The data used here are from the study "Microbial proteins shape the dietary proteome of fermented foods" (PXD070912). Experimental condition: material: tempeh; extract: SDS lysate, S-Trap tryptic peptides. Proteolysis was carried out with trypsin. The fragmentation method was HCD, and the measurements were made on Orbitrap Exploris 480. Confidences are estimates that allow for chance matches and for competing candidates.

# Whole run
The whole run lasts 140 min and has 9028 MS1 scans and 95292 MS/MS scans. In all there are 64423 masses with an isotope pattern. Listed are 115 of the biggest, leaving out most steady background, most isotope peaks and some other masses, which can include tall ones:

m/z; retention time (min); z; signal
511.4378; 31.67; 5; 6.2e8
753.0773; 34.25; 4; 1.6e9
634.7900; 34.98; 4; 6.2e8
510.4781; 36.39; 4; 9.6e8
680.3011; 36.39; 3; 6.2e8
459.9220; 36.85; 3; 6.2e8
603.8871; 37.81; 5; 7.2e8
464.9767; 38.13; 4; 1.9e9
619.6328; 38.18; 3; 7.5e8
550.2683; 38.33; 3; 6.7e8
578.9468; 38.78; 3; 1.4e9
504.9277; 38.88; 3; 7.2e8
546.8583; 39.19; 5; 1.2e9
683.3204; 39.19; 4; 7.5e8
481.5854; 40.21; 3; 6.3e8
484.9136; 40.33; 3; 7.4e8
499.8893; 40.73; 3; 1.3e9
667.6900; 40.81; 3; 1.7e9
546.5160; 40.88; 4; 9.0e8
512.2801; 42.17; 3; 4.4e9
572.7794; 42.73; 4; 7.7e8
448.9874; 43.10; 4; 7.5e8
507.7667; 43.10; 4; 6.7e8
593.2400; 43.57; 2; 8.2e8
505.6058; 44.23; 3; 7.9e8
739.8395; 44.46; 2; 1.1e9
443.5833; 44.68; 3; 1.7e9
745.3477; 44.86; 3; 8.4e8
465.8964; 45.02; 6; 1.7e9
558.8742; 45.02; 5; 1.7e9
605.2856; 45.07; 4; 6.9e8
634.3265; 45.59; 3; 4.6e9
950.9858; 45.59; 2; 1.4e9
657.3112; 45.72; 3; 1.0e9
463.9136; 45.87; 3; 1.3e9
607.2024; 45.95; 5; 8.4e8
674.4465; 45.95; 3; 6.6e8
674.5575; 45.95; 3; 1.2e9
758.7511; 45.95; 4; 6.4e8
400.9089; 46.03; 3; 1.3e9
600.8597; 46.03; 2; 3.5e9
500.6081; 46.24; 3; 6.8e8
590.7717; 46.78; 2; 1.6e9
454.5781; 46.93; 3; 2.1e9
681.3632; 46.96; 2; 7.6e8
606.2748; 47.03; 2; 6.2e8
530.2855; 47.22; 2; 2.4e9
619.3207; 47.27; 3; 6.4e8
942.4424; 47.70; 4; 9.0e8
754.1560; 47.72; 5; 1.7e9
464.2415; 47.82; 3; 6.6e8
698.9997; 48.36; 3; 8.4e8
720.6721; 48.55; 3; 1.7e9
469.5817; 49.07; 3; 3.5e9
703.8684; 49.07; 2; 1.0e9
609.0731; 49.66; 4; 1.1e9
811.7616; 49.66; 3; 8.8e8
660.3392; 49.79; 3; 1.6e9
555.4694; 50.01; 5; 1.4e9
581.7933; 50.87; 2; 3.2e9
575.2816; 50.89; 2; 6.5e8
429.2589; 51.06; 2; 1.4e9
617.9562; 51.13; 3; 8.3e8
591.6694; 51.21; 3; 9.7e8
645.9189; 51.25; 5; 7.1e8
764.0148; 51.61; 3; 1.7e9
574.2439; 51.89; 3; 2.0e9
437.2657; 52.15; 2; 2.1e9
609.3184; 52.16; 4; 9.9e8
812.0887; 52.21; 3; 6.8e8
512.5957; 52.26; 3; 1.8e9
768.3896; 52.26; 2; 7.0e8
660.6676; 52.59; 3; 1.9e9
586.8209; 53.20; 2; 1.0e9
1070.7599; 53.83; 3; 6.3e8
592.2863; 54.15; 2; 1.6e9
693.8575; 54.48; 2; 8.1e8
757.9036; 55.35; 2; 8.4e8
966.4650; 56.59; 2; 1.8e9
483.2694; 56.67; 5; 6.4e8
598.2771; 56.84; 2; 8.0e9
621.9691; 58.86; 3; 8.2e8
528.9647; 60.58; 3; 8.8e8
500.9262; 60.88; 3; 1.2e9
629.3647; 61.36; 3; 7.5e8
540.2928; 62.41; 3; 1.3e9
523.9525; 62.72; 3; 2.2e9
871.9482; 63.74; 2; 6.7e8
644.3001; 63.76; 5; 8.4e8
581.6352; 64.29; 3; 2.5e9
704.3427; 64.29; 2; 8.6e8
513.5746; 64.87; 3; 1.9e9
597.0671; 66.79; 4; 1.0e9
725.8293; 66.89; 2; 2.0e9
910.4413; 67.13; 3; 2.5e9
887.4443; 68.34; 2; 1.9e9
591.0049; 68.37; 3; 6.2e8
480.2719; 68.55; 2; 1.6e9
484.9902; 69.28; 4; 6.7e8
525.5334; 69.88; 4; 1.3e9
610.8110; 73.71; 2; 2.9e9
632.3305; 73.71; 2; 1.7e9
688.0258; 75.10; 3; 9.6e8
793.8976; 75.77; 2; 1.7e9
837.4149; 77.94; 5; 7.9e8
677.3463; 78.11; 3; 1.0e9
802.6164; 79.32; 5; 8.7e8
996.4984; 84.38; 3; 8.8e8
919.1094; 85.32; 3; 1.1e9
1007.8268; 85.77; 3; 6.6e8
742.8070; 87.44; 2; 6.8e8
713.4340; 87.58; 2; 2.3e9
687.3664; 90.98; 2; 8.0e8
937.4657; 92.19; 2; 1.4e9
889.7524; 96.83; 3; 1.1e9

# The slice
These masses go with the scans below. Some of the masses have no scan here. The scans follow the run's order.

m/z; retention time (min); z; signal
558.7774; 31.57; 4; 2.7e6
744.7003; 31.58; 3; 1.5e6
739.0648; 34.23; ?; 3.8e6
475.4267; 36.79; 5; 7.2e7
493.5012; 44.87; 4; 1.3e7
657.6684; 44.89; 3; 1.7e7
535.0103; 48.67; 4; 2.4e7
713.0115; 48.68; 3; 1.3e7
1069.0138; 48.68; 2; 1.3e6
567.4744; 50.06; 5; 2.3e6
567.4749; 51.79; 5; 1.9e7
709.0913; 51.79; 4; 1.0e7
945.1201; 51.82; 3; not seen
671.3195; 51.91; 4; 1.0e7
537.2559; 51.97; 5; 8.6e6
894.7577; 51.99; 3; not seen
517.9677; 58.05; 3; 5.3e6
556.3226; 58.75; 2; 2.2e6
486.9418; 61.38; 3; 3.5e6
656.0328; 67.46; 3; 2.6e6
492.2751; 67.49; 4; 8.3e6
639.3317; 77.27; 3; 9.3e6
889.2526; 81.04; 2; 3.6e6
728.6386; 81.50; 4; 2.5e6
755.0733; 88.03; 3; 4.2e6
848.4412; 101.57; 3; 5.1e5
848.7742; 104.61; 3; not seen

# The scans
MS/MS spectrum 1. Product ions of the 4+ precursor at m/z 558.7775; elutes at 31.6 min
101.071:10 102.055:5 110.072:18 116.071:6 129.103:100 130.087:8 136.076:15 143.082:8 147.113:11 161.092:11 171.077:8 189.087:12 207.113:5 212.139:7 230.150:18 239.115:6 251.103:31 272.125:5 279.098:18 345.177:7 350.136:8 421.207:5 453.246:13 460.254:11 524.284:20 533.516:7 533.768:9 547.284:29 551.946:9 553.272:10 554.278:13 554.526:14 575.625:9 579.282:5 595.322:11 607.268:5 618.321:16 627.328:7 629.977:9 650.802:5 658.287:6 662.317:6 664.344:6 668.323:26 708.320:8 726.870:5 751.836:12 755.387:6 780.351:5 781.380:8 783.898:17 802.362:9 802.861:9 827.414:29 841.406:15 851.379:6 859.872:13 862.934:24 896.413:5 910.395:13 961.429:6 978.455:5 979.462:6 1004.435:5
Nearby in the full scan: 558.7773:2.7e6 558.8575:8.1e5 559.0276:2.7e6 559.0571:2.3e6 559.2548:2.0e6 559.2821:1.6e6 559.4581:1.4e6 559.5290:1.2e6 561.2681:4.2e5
What each peak is: y1+ +K (147.113), y5+ (460.254), y6+ +S (547.284), y7+ +A (618.321), y8+ +Y (781.380), y9+ +D (896.413), y12++ +KTK (627.328), y14++ +AQ (726.870), y15++ +G (755.387), y16++ +G (783.898), y17++ +S (827.414), y17+++ (551.946), y18++ +A (862.934), y18+++ (575.625), y19+++ +Y (629.977), y20+++ +D (668.323), y21++++ +K (533.516), b2+ +TK (230.150), b3+ +D (345.177), b5+ +YA (579.282), b8+ +SGG (780.351), b11++ +AQK (554.278), y1-H2O+ (129.103), y1-NH3+ (130.087), b2-H2O+ (212.139), p-NH3++++ (554.526), internal DY-CO (251.103), internal DY (279.098), internal DYA (350.136), Imm-Q (101.071), Imm-Y (136.076), y21++++ isotope (533.768)
Interpretation: TKDYASGGAQKTKDYASGGAQK (99%)
Probable second peptide in the scan: HTTIAASTSTTDTSDANHHPTTEHEK, charge 5, m/z 558.86; its peaks: b2+ (239.115), b4+ (453.246), b5+ (524.284), b6+ (595.322), y7+ (841.406)

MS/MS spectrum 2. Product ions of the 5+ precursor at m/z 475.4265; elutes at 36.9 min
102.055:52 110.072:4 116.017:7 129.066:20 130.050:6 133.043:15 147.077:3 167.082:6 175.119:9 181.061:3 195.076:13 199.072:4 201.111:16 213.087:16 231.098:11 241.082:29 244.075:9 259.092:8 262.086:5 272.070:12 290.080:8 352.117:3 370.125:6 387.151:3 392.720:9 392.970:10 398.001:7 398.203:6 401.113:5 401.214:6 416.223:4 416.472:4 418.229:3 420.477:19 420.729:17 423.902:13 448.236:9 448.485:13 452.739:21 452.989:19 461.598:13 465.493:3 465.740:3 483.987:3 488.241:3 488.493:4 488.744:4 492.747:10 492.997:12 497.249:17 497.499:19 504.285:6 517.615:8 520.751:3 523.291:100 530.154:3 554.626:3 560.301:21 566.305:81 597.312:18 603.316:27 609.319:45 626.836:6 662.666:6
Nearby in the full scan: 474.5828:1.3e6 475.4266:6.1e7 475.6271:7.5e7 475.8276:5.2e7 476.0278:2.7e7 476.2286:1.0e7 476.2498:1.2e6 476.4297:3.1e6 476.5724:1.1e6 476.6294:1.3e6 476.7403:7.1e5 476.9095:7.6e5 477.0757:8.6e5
What each peak is: nothing assigned
Interpretation: unidentified

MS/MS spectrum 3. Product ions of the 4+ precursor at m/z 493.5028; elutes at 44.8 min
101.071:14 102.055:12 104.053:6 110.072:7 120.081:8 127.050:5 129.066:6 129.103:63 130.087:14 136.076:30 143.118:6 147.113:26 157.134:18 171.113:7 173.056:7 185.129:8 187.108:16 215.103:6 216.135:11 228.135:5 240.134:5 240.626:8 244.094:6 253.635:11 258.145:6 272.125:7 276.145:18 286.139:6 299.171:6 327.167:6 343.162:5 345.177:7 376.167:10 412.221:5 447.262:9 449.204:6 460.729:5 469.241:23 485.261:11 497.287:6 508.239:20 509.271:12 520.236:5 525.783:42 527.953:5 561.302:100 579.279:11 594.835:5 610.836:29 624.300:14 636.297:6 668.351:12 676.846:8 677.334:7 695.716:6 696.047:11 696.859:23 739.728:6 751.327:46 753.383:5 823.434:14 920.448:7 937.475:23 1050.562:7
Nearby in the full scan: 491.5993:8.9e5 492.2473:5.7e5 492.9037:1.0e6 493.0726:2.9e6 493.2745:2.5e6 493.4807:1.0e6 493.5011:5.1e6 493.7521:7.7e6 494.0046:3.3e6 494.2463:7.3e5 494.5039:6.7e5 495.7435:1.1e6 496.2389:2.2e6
What each peak is: y1+ +K (147.113), y4+ +YAQ (509.271), y5+ +D (624.300), y7+ +AK (823.434), y7++ (412.221), y8+ +N (937.475), y8++ (469.241), y9+ +L (1050.562), y9++ (525.783), y10++ +A (561.302), y11++ +V (610.836), y12++ +D (668.351), y13++ +G (696.859), b2+ +SK (216.135), b3+ +E (345.177), b4+ +Y (508.239), b5+ +A (579.279), b6+ +G (636.297), b7+ +D (751.327), b7++ (376.167), y1-H2O+ (129.103), y1-NH3+ (130.087), y2-NH3+ (258.145), y8-NH3+ (920.448), y8-NH3++ (460.729), b3-H2O+ (327.167), internal AG (129.066), internal VA-CO (143.118), internal AL-CO (157.134), internal VA (171.113), internal GD (173.056), internal AL (185.129), internal DV-CO (187.108), internal DV (215.103), internal LN (228.135), internal AGD (244.094), internal GDV (272.125), internal DVA (286.139), internal ALN (299.171), internal AGDV (343.162), Imm-Q (101.071), Imm-E (102.055), Imm-Y (136.076)
Interpretation: SKEYAGDVALNAKDYAQK (99%)

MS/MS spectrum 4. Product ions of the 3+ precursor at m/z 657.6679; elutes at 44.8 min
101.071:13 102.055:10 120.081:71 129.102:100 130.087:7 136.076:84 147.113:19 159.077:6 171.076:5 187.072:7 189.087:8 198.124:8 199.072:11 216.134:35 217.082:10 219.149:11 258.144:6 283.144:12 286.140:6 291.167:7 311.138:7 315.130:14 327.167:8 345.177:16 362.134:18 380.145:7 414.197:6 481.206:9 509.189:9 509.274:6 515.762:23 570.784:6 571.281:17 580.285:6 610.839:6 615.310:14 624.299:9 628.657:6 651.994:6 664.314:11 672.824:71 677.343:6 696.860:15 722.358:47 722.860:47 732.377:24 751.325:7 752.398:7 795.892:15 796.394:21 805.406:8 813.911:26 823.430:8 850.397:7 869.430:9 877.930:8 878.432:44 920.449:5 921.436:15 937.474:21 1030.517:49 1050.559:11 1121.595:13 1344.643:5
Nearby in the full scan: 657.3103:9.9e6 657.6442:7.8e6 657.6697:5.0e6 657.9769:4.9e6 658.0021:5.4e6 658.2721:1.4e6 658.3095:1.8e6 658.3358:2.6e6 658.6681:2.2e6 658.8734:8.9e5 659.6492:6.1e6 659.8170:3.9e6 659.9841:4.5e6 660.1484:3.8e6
Same neutral mass as scan 3, at another charge and at about the same time. The peaks in common include that scan's y1+, y4+, y5+, y7+, y8+, y9+, y11++ and y13++.
What each peak is: y1+ +K (147.113), y4+ +YAQ (509.274), y5+ +D (624.299), y6+ +K (752.398), y7+ +A (823.430), y8+ +N (937.474), y9+ +L (1050.559), y10+ +A (1121.595), y11++ +V (610.839), y13++ +GD (696.860), y14++ +A (732.377), y15++ +Y (813.911), y16++ +E (878.432), y17+++ +K (628.657), b2+ +SK (216.134), b3+ +E (345.177), b7+ (751.325), b8+ +V (850.397), b9+ +A (921.436), y1-H2O+ (129.102), y1-NH3+ (130.087), y2-NH3+ (258.144), y8-NH3+ (920.449), y16-H2O++ (869.430), b2-H2O+ (198.124), b3-H2O+ (327.167), b14-H2O++ (722.860), p-NH3+++ (651.994), internal DVA (286.140), Imm-Q (101.071), Imm-E (102.055), Imm-Y (136.076)
Interpretation: SKEYAGDVALNAKDYAQK (99%)
Probable second peptide in the scan: ESYFVDAQPQQKEEGSK, charge 3, m/z 657.31; its peaks: b2+ (217.082), y3+ (291.167), b3+ (380.145), y6+ (677.343), y7+ (805.406), y9+ (1030.517), y12+ (1344.643)

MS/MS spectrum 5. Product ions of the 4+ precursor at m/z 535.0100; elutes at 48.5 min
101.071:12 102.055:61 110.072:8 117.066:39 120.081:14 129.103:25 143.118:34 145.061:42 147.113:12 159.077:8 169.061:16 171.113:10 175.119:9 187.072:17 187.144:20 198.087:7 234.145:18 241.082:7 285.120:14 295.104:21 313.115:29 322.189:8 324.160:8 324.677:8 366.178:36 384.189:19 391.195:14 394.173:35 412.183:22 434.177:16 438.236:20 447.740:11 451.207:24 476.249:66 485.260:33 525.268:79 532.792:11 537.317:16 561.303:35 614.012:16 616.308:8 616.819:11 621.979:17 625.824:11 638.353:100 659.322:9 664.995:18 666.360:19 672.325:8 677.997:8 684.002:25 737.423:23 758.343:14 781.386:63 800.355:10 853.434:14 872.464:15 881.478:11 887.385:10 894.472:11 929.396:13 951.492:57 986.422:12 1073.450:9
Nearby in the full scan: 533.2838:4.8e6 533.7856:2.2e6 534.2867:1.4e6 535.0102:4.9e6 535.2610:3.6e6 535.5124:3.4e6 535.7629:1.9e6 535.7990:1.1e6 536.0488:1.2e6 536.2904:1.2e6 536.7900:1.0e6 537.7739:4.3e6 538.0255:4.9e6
What each peak is: y1+ +R (175.119), y2+ +F (322.189), y4+ +SK (537.317), y5+ +E (666.360), y6+ +D (781.386), y6++ (391.195), y7+ +I (894.472), y7++ (447.740), y8+ +G (951.492), y8++ (476.249), y9++ +I (532.792), y10++ +G (561.303), y11++ +E (625.824), y16+++ (621.979), y17+++ +E (664.995), y18+++ +G (684.002), b2+ +SG (145.061), b7+ (758.343), b8+ +E (887.385), b10+ +EG (1073.450), y5-H2O++ (324.677), y11-H2O++ (616.819), a2+ (117.066), Imm-Q (101.071), Imm-E (102.055), Imm-F (120.081)
Interpretation: SGEERAQEEGIGIDESKFR (99%)

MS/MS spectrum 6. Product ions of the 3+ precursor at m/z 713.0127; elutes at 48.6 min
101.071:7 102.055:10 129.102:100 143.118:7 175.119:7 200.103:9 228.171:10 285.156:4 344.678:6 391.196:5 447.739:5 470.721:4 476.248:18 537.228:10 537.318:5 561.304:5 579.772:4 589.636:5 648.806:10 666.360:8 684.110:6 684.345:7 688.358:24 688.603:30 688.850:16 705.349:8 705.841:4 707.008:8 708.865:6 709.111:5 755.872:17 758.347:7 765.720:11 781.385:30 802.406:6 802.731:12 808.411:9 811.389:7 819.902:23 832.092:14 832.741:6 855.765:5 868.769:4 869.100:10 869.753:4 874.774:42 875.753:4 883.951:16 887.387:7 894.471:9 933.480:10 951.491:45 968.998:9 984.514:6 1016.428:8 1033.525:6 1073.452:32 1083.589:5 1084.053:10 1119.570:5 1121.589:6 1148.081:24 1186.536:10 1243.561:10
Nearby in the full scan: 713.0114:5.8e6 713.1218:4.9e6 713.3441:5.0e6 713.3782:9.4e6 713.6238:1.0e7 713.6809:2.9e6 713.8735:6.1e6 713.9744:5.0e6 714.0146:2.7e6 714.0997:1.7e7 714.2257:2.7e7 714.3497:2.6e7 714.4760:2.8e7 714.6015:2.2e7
The same neutral mass as scan 5, at another charge and at about the same time. The peaks in common include scan 5's y5+, y6+, y6++, y7+, y7++, y8+, y8++ and y10++.
What each peak is: y1+ +R (175.119), y4+ +SKF (537.318), y5+ +E (666.360), y6+ +D (781.385), y6++ (391.196), y7+ +I (894.471), y7++ (447.739), y8+ +G (951.491), y8++ (476.248), y10+ +GI (1121.589), y10++ (561.304), b7+ (758.347), b8+ +E (887.387), b9+ +E (1016.428), b10+ +G (1073.452), b10++ (537.228), b11+ +I (1186.536), b12+ +G (1243.561), y8-H2O+ (933.480), p-H2O+++ (707.008), Imm-Q (101.071), Imm-E (102.055)
Interpretation: SGEERAQEEGIGIDESKFR (99%)

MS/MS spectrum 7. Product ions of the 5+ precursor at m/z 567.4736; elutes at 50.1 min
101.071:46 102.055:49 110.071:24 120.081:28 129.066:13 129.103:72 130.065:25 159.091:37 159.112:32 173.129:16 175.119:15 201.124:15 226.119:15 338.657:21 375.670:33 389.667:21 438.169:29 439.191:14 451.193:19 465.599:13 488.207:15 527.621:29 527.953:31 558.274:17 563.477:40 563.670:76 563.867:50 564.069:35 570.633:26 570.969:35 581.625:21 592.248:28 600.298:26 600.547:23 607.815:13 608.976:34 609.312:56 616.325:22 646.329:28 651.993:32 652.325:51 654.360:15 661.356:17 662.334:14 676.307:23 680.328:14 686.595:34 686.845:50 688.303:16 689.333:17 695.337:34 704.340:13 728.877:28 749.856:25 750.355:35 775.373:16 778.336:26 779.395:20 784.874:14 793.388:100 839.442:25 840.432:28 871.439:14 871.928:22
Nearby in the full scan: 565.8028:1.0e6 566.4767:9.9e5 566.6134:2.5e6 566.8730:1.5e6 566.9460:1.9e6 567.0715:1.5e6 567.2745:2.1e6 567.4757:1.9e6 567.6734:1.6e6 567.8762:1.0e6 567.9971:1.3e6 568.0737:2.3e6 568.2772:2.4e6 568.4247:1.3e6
What each peak is: y8+ (839.442), y12++ (646.329), y16++ (871.439), b4+ (438.169), b6+ +PG (592.248), b7+ +W (778.336), b7++ (389.667), y1-H2O+ (129.103), y13-NH3++ (695.337), b9-H2O++ (488.207), p-H2O^5 (563.867), p-NH3^5 (564.069), internal PTHD (451.193), internal PTHDPQ (676.307), Imm-Q (101.071), Imm-H (110.071), Imm-W (159.091)
Interpretation: DGHQPGWQSVPTHDPQVQDAANHAIK (60%) / other (40%)

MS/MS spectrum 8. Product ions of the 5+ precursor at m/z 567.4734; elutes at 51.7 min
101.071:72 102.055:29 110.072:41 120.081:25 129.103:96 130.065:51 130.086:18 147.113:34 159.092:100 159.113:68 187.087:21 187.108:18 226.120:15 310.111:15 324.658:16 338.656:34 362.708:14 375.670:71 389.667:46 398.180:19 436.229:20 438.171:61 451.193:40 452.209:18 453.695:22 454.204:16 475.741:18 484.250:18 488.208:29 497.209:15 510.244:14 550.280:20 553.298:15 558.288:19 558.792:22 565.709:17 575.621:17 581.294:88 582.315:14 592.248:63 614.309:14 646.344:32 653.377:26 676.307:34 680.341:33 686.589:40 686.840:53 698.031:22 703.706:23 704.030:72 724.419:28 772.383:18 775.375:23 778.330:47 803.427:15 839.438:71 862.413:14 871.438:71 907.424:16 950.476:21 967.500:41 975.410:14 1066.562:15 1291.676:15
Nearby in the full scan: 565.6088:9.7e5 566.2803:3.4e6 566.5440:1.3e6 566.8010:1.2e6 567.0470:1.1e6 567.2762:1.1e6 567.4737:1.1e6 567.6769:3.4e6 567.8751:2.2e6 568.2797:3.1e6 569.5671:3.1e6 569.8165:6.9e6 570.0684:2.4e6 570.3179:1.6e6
What each peak is: y1+ +K (147.113), y6+ (653.377), y7+ +A (724.419), y7++ (362.708), y8+ +D (839.438), y9+ +Q (967.500), y9++ (484.250), y10+ +V (1066.562), y12+ +PQ (1291.676), y12++ (646.344), y14++ +HD (772.383), y16++ +PT (871.438), y16+++ (581.294), y17+++ +V (614.309), b3+ +DGH (310.111), b4+ +Q (438.171), b6+ +PG (592.248), b7+ +W (778.330), b7++ (389.667), b8++ +Q (453.695), b9++ +S (497.209), y1-H2O+ (129.103), y1-NH3+ (130.086), y9-NH3+ (950.476), y9-NH3++ (475.741), y16-H2O++ (862.413), b9-H2O+ (975.410), b9-H2O++ (488.208), internal SV-CO (159.113), internal SV (187.108), internal QP (226.120), internal NHAI (436.229), internal PTHD (451.193), internal PTHDPQ (676.307), Imm-Q (101.071), Imm-H (110.072), Imm-W (159.092)
Interpretation: DGHQPGWQSVPTHDPQVQDAANHAIK (99%)

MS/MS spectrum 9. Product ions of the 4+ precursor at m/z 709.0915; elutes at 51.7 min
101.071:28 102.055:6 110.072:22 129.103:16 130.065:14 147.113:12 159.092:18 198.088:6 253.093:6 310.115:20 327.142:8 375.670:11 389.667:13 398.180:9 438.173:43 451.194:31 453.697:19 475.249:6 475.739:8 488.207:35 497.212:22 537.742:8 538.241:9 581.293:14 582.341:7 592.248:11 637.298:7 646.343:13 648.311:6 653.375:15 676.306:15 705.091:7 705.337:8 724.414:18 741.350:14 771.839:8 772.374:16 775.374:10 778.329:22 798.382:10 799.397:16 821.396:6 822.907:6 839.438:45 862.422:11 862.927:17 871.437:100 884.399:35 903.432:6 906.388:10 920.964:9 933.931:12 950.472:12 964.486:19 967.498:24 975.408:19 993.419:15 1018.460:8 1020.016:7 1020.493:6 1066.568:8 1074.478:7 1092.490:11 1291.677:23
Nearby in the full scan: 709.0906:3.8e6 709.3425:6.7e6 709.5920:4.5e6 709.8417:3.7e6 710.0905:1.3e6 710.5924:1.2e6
The same neutral mass as scan 8, in a different charge state and at about the same time. Shared peaks include scan 8's y7+, y8+, y9+, y10+, y12+, y12++, y16++ and y16+++.
What each peak is: y1+ +K (147.113), y5+ (582.341), y6+ +A (653.375), y7+ +A (724.414), y8+ +D (839.438), y9+ +Q (967.498), y10+ +V (1066.568), y12+ +PQ (1291.677), y12++ (646.343), y15++ +THD (822.907), y16++ +P (871.437), y16+++ (581.293), y17++ +V (920.964), y18++ +S (964.486), y22+++ (799.397), b3+ +DGH (310.115), b4+ +Q (438.173), b6+ +PG (592.248), b7+ +W (778.329), b7++ (389.667), b8+ +Q (906.388), b8++ (453.697), b9+ +S (993.419), b9++ (497.212), b10+ +V (1092.490), b14++ (771.839), b16++ +PQ (884.399), b17++ +V (933.931), y1-H2O+ (129.103), y9-NH3+ (950.472), y9-H2O++ (475.249), y9-NH3++ (475.739), y16-H2O++ (862.422), y16-NH3++ (862.927), b9-H2O+ (975.408), b9-H2O++ (488.207), b10-H2O+ (1074.478), b10-H2O++ (537.742), internal HD (253.093), internal PTHD (451.194), internal PTHDPQ (676.306), Imm-Q (101.071), Imm-H (110.072), Imm-W (159.092), b10-H2O++ isotope (538.241)
Interpretation: DGHQPGWQSVPTHDPQVQDAANHAIK (99%)

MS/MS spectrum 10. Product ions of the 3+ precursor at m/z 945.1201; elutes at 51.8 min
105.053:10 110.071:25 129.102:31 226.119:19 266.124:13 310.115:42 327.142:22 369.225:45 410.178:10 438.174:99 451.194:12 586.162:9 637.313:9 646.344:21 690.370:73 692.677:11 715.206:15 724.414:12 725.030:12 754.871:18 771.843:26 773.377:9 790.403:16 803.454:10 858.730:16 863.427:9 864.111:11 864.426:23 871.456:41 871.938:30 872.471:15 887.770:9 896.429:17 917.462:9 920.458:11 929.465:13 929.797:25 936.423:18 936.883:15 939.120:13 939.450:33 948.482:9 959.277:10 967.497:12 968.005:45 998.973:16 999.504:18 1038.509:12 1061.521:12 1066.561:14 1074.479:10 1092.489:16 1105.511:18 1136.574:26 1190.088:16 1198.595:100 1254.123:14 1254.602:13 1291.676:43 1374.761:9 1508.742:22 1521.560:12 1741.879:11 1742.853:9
Same neutral mass as scan 9, in a different charge state and at about the same time. Recurring here: that scan's b4+, b10+, b14++, y7+, y9+, y10+, y12+ and y12++.
What each peak is: y7+ (724.414), y9+ +QD (967.497), y10+ +V (1066.561), y12+ +PQ (1291.676), y12++ (646.344), y16+ (1741.879), y22++ (1198.595), y24+++ +HQ (887.770), b3+ +DGH (310.115), b4+ +Q (438.174), b10+ (1092.489), b14++ (771.843), y1-H2O+ (129.102), y22-NH3++ (1190.088), b10-H2O+ (1074.479), a4+ (410.178), p-H2O+++ (939.120), p-NH3+++ (939.450), internal PTHD (451.194), Imm-H (110.071)
Interpretation: DGHQPGWQSVPTHDPQVQDAANHAIK (90%)

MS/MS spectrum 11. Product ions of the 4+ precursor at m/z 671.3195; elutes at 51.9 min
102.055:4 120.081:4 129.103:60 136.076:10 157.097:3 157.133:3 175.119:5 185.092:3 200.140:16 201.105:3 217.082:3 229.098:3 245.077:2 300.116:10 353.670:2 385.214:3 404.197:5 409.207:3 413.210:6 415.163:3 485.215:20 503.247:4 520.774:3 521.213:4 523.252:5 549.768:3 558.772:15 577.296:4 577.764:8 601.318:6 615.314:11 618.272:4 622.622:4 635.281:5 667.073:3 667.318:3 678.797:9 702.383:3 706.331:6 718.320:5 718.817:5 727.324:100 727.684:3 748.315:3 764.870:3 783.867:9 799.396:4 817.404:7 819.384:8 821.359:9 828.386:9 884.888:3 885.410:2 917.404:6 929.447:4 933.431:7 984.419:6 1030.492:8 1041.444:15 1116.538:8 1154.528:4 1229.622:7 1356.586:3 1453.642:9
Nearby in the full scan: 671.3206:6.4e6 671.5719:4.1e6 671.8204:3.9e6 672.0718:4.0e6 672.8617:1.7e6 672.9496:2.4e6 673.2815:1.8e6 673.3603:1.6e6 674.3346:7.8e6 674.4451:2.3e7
What each peak is: y1+ +R (175.119), y5+ (706.331), y5++ (353.670), y6+ +D (821.359), y7+ +Y (984.419), y8+ +G (1041.444), y9+ +L (1154.528), y9++ (577.764), y10++ +D (635.281), y11+ +S (1356.586), y11++ (678.797), y12+ +P (1453.642), y12++ (727.324), y12+++ (485.215), y13++ +I (783.867), y14++ +A (819.384), y16++ +PM (933.431), y16+++ (622.622), y22+++ (828.386), b2+ +AK (200.140), b5+ +TSD (503.247), b7+ +AK (702.383), b8+ +D (817.404), b8++ (409.207), b10++ +PM (523.252), b11+ +A (1116.538), b11++ (558.772), b12+ +I (1229.622), b12++ (615.314), b15++ +PSD (764.870), y12-H2O++ (718.320), y12-NH3++ (718.817), b8-H2O+ (799.396), b11-H2O++ (549.768), internal PS-CO (157.097), internal PS (185.092), internal DE-CO (217.082), internal DE (245.077), internal DPMA (415.163), Imm-E (102.055), Imm-Y (136.076)
Interpretation: AKTSDAKDPMAIPSDLGYDENC(+57.02)KR (99%)

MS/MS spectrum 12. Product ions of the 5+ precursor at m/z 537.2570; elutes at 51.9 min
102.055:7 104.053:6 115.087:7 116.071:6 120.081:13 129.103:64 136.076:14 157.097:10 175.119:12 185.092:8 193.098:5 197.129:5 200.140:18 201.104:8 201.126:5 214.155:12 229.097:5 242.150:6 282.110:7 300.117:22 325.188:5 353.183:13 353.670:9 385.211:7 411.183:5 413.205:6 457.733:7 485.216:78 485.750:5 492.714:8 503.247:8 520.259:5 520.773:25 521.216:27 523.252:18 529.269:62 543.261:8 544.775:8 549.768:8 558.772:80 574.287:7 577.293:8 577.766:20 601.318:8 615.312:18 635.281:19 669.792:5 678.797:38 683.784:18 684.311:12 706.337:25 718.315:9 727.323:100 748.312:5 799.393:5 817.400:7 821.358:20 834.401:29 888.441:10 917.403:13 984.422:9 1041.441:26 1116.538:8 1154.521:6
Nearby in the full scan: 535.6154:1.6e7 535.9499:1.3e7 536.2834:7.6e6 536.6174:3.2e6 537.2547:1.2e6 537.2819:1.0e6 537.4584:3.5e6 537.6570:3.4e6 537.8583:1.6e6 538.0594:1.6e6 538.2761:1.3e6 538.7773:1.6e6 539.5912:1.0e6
Same neutral mass as scan 11, in a different charge state and at about the same time. Shared peaks include scan 11's y7+, y8+, y9+, y9++, y10++, y11++, y12++ and y12+++.
What each peak is: y1+ +R (175.119), y4+ +NC(+57.02)K (577.293), y4+++ (193.098), y5+ +E (706.337), y5++ (353.670), y6+ +D (821.358), y6++ (411.183), y7+ +Y (984.422), y7++ (492.714), y8+ +G (1041.441), y9+ +L (1154.521), y9++ (577.766), y10++ +D (635.281), y11++ +S (678.797), y12++ +P (727.323), y12+++ (485.216), b2+ +AK (200.140), b5+ +TSD (503.247), b6+ +A (574.287), b8+ +KD (817.400), b9++ +P (457.733), b10++ +M (523.252), b11+ +A (1116.538), b11++ (558.772), b12++ +I (615.312), y11-H2O++ (669.792), y12-H2O++ (718.315), b8-H2O+ (799.393), b11-H2O++ (549.768), internal PS-CO (157.097), internal PS (185.092), internal PSD-H2O (282.110), internal PSD (300.117), internal IPSD (413.205), Imm-E (102.055), Imm-M (104.053), Imm-Y (136.076)
Interpretation: AKTSDAKDPMAIPSDLGYDENC(+57.02)KR (99%)

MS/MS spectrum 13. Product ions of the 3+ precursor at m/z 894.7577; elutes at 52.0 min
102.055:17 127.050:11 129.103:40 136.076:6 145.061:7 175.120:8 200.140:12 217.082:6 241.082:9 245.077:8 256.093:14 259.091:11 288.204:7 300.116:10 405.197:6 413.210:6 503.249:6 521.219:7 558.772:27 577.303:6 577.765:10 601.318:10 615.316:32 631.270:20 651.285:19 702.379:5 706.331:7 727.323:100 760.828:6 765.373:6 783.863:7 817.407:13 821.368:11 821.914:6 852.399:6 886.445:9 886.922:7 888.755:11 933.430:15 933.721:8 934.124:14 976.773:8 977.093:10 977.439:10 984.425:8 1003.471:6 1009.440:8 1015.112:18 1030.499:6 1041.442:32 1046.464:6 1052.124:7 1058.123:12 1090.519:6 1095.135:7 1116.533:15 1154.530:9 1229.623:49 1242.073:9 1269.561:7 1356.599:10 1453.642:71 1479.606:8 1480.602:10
Same neutral mass as scan 11, at another charge and at about the same time. Shared peaks include scan 11's y8+, y9+, y9++, y11+, y12+, y12++, y13++ and y16++.
What each peak is: y1+ +R (175.120), y5+ (706.331), y6+ +D (821.368), y7+ +Y (984.425), y8+ +G (1041.442), y8++ (521.219), y9+ +L (1154.530), y9++ (577.765), y10+ +D (1269.561), y11+ +S (1356.599), y12+ +P (1453.642), y12++ (727.323), y13++ +I (783.863), y16++ +PMA (933.430), y19++ +AKD (1090.519), y22++ +TSD (1242.073), b2+ +AK (200.140), b5+ +TSD (503.249), b7+ +AK (702.379), b8+ +D (817.407), b11+ +PMA (1116.533), b11++ (558.772), b12+ +I (1229.623), b12++ (615.316), p-H2O+++ (888.755), internal DE-CO (217.082), internal DE (245.077), Imm-E (102.055), Imm-Y (136.076)
Interpretation: AKTSDAKDPMAIPSDLGYDENC(+57.02)KR (99%)

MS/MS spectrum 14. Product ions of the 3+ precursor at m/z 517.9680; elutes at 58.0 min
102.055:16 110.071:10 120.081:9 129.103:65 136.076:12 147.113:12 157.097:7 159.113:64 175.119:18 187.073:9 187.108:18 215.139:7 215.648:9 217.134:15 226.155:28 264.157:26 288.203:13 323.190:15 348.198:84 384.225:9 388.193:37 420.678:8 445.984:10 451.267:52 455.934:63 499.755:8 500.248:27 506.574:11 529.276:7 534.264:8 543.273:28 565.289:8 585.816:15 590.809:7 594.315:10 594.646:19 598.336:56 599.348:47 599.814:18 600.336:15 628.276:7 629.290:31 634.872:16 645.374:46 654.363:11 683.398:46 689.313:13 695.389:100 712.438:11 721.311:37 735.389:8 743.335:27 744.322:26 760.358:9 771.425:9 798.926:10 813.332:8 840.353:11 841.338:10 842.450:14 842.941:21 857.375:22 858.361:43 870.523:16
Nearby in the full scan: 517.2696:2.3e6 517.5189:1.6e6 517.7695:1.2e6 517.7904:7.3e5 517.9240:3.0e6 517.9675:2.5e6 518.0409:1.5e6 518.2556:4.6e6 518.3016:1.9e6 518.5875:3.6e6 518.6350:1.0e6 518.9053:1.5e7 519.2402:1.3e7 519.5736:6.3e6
What each peak is: y1+ +K (147.113), y5+ (599.348), y6+ +I (712.438), y12++ (634.872), y13++ +P (683.398), y13+++ (455.934), b2+ +SV (187.108), y1-H2O+ (129.103), a2+ (159.113)
Interpretation: SVPGSGNLKIPNLQK (80%) / other (20%)

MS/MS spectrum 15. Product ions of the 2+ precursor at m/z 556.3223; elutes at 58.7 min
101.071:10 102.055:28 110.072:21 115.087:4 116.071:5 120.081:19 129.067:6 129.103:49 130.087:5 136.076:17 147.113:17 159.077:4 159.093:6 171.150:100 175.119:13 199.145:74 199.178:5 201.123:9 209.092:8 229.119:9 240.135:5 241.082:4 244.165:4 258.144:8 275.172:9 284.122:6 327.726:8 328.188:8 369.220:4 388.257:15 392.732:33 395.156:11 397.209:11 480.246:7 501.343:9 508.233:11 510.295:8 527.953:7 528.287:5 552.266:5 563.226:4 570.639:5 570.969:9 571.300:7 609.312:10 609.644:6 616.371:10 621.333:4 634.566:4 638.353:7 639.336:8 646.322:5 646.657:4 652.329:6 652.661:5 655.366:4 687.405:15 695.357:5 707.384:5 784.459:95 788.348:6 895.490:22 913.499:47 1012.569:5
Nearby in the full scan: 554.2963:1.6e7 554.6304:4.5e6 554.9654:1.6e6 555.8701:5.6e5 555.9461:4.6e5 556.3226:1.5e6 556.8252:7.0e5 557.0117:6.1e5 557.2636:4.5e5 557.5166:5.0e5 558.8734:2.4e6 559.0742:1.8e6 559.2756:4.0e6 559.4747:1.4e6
What each peak is: y1+ +K (147.113), y2+ +Q (275.172), y3+ +I (388.257), y4+ +I (501.343), y5+ +D (616.371), y6+ +A (687.405), y7+ +P (784.459), y7++ (392.732), y8+ +E (913.499), y9+ +V (1012.569), b2+ +VV (199.145), b3+ +E (328.188), y1-H2O+ (129.103), y1-NH3+ (130.087), y2-NH3+ (258.144), y8-H2O+ (895.490), a2+ (171.150), internal VE-CO (201.123), internal VE (229.119), internal PAD (284.122), internal VEPA (397.209), internal PADII (510.295), internal PADIIQ (638.353), Imm-Q (101.071), Imm-E (102.055)
Interpretation: VVEPADIIQK (99%)

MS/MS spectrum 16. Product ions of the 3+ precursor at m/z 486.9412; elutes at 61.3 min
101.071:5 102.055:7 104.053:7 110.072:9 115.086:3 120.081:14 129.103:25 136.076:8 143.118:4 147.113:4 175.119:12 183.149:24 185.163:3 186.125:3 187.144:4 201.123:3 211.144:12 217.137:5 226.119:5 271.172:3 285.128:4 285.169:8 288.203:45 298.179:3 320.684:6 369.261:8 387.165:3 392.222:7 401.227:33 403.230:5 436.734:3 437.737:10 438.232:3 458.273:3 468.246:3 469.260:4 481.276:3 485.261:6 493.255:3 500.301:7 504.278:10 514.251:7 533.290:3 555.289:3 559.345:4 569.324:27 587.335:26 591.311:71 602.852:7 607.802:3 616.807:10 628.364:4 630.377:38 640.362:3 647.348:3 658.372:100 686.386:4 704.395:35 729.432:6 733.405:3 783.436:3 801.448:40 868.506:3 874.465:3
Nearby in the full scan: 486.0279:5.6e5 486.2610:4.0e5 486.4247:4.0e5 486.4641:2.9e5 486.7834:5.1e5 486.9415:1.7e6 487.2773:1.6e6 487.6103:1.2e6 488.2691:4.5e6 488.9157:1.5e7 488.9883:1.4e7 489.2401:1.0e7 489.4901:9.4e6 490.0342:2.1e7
What each peak is: y1+ +R (175.119), y2+ +L (288.203), y3+ +D (403.230), y4+ +T (504.278), y5+ +S (591.311), y6+ +L (704.395), y7+ +P (801.448), y7++ (401.227), b3+ +RVL (369.261), b4+ +M (500.301), b5+ +S (587.335), b6+ +A (658.372), b8+ +PL (868.506), y6-H2O+ (686.386), y7-H2O+ (783.436), y7-H2O++ (392.222), b2-NH3++ (120.081), b5-H2O+ (569.324), b5-H2O++ (285.169), b6-H2O+ (640.362), b6-H2O++ (320.684), a6+ (630.377), internal PL-CO (183.149), internal LS (201.123), internal PL (211.144), internal PLS (298.179), internal PLSTD (514.251), Imm-M (104.053)
Interpretation: RVLMSAPLSTDLR (99%)

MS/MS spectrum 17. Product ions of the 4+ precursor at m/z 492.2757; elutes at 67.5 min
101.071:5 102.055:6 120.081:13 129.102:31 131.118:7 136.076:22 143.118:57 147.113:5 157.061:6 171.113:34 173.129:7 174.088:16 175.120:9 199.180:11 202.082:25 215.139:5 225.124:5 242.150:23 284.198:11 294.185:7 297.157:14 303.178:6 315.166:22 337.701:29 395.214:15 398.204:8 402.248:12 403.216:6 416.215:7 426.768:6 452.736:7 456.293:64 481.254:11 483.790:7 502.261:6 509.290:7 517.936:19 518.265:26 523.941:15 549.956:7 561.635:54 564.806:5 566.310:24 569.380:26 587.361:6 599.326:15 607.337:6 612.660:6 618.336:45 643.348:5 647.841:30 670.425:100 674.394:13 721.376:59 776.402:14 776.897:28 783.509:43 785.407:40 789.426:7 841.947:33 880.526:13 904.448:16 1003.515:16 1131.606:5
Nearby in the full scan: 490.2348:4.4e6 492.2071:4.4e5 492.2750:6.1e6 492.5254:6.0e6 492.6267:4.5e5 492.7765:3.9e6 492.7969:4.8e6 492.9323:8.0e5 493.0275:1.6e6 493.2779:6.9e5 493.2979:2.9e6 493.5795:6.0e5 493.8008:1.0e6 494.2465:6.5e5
What each peak is: y1+ +R (175.120), y2+ +Q (303.178), y3+ +V (402.248), y5+ +GK (587.361), y5++ (294.185), y6+ +S (674.394), y6++ (337.701), y7+ +D (789.426), y7++ (395.214), y8+ +D (904.448), y9+ +V (1003.515), y9++ (502.261), y10+ +K (1131.606), y10++ (566.310), y11++ +Y (647.841), y12++ +F (721.376), y12+++ (481.254), y13++ +Q (785.407), y13+++ (523.941), y14++ +L (841.947), y14+++ (561.635), y15+++ +I (599.326), y16+++ +G (618.336), b2+ +LG (171.113), b3+ +I (284.198), y13-H2O++ (776.402), y13-NH3++ (776.897), a2+ (143.118), internal LQ (242.150), Imm-Q (101.071), Imm-F (120.081), Imm-Y (136.076)
Interpretation: LGILQFYKVDDSGKVQR (99%)

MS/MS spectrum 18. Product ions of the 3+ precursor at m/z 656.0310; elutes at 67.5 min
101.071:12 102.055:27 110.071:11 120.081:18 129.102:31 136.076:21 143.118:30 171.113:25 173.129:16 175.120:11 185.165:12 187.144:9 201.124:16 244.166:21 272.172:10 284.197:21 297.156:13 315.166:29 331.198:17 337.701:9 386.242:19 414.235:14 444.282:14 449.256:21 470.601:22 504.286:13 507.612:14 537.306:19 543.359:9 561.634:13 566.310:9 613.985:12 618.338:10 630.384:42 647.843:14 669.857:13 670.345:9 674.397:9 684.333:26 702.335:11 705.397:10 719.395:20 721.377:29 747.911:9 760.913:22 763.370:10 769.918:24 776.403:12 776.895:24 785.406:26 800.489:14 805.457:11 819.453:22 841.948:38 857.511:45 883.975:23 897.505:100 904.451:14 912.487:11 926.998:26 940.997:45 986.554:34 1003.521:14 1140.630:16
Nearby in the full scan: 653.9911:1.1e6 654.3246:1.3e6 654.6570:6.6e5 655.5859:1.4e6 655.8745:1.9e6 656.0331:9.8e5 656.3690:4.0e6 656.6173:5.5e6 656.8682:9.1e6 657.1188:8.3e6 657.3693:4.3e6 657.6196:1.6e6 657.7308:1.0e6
The same neutral mass as scan 17, at another charge and at about the same time. Recurring here: that scan's y9+, y10++, y11++, y12++, y13++, y14++, y14+++ and y16+++.
What each peak is: y1+ +R (175.120), y6+ (674.397), y6++ (337.701), y8+ +DD (904.451), y9+ +V (1003.521), y10++ +K (566.310), y11++ +Y (647.843), y12++ +F (721.377), y13++ +Q (785.406), y14++ +L (841.948), y14+++ (561.634), y16++ +GI (926.998), y16+++ (618.338), b2+ +LG (171.113), b3+ +I (284.197), y13-H2O++ (776.403), y13-NH3++ (776.895), a2+ (143.118), Imm-Q (101.071), Imm-F (120.081), Imm-Y (136.076)
Interpretation: LGILQFYKVDDSGKVQR (99%)
Probable second peptide in the scan: LRSPDDERKQIVTVEGGLSVISPK, charge 4, m/z 656.62; its peaks: y2+ (244.166), y3+ (331.198), y4+ (444.282), y6+ (630.384), b6+ (684.333), y8+ (800.489), y9+ (857.511), y10+ (986.554)

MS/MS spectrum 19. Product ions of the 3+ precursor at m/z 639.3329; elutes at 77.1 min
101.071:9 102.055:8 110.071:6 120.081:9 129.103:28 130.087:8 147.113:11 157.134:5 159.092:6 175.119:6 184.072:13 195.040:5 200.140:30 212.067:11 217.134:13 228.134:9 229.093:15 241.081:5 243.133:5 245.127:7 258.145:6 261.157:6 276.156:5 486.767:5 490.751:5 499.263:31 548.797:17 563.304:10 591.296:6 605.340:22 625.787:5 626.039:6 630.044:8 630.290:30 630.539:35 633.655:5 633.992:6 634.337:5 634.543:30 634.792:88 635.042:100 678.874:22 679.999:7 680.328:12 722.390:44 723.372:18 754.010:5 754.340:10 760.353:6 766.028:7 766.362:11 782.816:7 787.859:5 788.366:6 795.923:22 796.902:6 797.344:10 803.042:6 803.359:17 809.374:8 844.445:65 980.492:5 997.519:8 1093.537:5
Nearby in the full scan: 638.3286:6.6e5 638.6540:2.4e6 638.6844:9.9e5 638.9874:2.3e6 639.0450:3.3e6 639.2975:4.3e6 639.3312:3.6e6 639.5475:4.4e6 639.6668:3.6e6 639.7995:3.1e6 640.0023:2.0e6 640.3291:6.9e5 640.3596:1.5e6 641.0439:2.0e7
What each peak is: y1+ +R (175.119), y8+ (997.519), y8++ (499.263), y9++ +V (548.797), y10++ +L (605.340), y11++ +F (678.874), y12++ +S (722.390), y13++ +F (795.923), y14++ +P (844.445), y14+++ (563.304), b2+ +NN (229.093), y8-NH3+ (980.492), y8-NH3++ (490.751), b2-NH3+ (212.067), p-NH3+++ (633.655), Imm-Q (101.071), Imm-E (102.055), Imm-F (120.081), p-NH3+++ isotope (633.992)
Interpretation: NNPFSFLVPPQESQRR (99%)

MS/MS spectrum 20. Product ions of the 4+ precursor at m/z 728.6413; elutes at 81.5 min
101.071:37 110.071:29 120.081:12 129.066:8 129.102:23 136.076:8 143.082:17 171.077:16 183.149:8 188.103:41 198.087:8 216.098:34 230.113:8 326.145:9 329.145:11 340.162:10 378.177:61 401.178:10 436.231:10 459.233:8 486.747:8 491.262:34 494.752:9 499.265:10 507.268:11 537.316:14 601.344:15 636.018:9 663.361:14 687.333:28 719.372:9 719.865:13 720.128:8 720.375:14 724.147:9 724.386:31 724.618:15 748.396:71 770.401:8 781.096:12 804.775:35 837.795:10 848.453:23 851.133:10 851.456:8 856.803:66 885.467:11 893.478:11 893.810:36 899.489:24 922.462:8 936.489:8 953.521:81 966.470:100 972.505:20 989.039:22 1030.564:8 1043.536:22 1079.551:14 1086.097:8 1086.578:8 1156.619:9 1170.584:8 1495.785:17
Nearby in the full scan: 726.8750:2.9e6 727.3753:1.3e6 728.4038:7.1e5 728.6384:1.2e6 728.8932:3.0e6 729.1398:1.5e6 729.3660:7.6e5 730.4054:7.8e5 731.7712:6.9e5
What each peak is: y5+ (601.344), y7+ +HF (885.467), y8+ +S (972.505), y9+ +A (1043.536), y10+ +L (1156.619), y13+ +PNQ (1495.785), y13+++ (499.265), y15++ +SL (848.453), y17++ +PI (953.521), y17+++ (636.018), y18++ +A (989.039), y20++ +GH (1086.097), y20+++ (724.386), y22+++ +GL (781.096), y23+++ +A (804.775), y24+++ +V (837.795), y25+++ +G (856.803), y26+++ +Q (899.489), b2+ +NT (216.098), b4+ +QG (401.178), y1-H2O+ (129.066), b2-H2O+ (198.087), b3-H2O+ (326.145), b10-H2O++ (459.233), b11-H2O++ (494.752), a2+ (188.103), p-H2O++++ (724.147), internal TQ (230.113), internal PNQ (340.162), Imm-Q (101.071), Imm-H (110.071), Imm-F (120.081)
Interpretation: NTQGVAGLGHAPISLPNQLASHFGLQRQ (99%)

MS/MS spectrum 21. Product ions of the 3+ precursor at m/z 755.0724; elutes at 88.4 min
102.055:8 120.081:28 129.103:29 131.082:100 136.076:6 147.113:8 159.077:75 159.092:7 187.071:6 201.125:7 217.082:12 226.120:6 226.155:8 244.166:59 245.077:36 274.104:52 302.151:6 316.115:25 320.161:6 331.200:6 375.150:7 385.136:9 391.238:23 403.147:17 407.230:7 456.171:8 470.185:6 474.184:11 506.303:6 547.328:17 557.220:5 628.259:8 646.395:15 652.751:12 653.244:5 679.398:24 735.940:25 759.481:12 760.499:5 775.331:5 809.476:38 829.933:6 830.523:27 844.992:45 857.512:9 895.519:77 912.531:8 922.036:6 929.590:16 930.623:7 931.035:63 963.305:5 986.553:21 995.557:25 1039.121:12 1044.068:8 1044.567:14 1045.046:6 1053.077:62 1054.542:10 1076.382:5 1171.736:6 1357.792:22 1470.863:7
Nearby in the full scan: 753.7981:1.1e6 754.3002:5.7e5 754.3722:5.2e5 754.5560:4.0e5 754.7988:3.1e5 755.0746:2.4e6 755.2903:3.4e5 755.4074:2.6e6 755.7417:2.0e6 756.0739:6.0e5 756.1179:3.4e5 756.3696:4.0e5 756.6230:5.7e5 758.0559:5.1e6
What each peak is: y1+ +K (147.113), y2+ +P (244.166), y3+ +F (391.238), y5+ +GV (547.328), y6+ +V (646.395), y7+ +I (759.481), y8+ +A (830.523), y9+ +V (929.590), y11+ +NK (1171.736), y13+ +GE (1357.792), y13++ (679.398), y14+ +I (1470.863), y14++ (735.940), y15++ +F (809.476), y16++ +A (844.992), y17++ +T (895.519), y18++ +A (931.035), y19++ +E (995.557), y20++ +D (1053.077), b2+ +SA (159.077), b3+ +D (274.104), b4+ +E (403.147), b5+ +A (474.184), y1-H2O+ (129.103), y2-H2O+ (226.155), y18-H2O++ (922.036), y19-H2O++ (986.553), y20-H2O++ (1044.068), y20-NH3++ (1044.567), b4-H2O+ (385.136), b5-H2O+ (456.171), b6-H2O+ (557.220), b7-H2O+ (628.259), b8-H2O+ (775.331), a2+ (131.082), a4+ (375.150), internal AD (187.071), internal DE-CO (217.082), internal DE (245.077), internal TAF-H2O (302.151), internal ADE (316.115), internal TAF (320.161), Imm-E (102.055), Imm-F (120.081)
Interpretation: SADEATAFIGENKVAIVGVFPK (99%)

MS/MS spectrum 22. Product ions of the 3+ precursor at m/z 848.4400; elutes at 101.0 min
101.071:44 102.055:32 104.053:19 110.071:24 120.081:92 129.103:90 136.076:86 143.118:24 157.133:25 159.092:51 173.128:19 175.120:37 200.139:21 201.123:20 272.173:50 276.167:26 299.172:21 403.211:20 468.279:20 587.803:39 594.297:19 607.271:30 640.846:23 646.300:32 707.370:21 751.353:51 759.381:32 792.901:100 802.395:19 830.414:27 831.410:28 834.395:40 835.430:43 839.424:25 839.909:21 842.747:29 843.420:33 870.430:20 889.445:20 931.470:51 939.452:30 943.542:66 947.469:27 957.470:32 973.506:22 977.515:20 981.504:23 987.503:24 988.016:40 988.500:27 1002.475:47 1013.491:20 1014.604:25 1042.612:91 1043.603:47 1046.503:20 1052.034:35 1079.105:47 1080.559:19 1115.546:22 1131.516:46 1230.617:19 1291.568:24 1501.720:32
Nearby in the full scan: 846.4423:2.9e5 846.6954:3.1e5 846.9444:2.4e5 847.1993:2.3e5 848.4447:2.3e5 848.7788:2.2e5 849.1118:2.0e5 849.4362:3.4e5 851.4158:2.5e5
What each peak is: y1+ +R (175.120), y2+ +T (276.167), y5+ +TDD (607.271), y7+ +NI (834.395), y8+ +L (947.469), y11+ +DDN (1291.568), y11++ (646.300), y13+ +PL (1501.720), y13++ (751.353), b8+ (943.542), b9+ +V (1042.612), Imm-F (120.081)
Interpretation: VFVRVDLNVPLDDNLNITDDTR (90%)

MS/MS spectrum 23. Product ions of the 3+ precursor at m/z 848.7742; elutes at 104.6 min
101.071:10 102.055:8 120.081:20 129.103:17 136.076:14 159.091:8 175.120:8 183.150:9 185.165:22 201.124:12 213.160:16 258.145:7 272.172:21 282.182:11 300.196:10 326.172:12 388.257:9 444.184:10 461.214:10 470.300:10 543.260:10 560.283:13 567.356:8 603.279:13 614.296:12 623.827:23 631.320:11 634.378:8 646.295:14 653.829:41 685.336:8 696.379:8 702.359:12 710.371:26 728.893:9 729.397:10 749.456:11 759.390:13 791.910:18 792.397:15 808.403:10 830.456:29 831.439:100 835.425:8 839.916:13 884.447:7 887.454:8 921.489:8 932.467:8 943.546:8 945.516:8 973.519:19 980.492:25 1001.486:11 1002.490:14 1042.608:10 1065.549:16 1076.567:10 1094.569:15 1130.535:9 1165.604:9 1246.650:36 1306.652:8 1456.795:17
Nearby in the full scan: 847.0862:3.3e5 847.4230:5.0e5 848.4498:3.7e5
What each peak is: y1+ +R (175.120), y11++ (646.295), b8+ (943.546), b9+ +V (1042.608), Imm-F (120.081)
Interpretation: VFVRVDLNVPLDDNLNITDDTR picked at isotope +1 (15%) / VFVRVDLNVPLDDNLN(+0.98)ITDDTR (15%) / VFVRVDLNVPLDDN(+0.98)LNITDDTR (10%) / other (60%)

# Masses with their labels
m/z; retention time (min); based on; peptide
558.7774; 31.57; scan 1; TKDYASGGAQKTKDYASGGAQK
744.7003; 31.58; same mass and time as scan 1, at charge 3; TKDYASGGAQKTKDYASGGAQK
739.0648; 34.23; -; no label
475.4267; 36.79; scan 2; no label
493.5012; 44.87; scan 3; SKEYAGDVALNAKDYAQK
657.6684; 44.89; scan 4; SKEYAGDVALNAKDYAQK
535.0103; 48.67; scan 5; SGEERAQEEGIGIDESKFR
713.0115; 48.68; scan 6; SGEERAQEEGIGIDESKFR
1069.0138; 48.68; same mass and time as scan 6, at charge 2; SGEERAQEEGIGIDESKFR
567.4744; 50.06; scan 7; DGHQPGWQSVPTHDPQVQDAANHAIK (uncertain)
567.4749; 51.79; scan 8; DGHQPGWQSVPTHDPQVQDAANHAIK
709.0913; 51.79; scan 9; DGHQPGWQSVPTHDPQVQDAANHAIK
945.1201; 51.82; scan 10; DGHQPGWQSVPTHDPQVQDAANHAIK
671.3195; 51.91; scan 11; AKTSDAKDPMAIPSDLGYDENC(+57.02)KR
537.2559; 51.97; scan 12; AKTSDAKDPMAIPSDLGYDENC(+57.02)KR
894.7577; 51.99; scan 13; AKTSDAKDPMAIPSDLGYDENC(+57.02)KR
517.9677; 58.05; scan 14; SVPGSGNLKIPNLQK (uncertain)
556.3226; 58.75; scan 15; VVEPADIIQK
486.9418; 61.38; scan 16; RVLMSAPLSTDLR
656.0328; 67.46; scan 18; LGILQFYKVDDSGKVQR
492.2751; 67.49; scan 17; LGILQFYKVDDSGKVQR
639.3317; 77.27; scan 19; NNPFSFLVPPQESQRR
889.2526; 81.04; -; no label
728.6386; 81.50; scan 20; NTQGVAGLGHAPISLPNQLASHFGLQRQ
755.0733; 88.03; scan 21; SADEATAFIGENKVAIVGVFPK
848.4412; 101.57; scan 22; VFVRVDLNVPLDDNLNITDDTR
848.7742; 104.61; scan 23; VFVRVDLNVPLDDNLNITDDTR picked at isotope +1 (only a guess)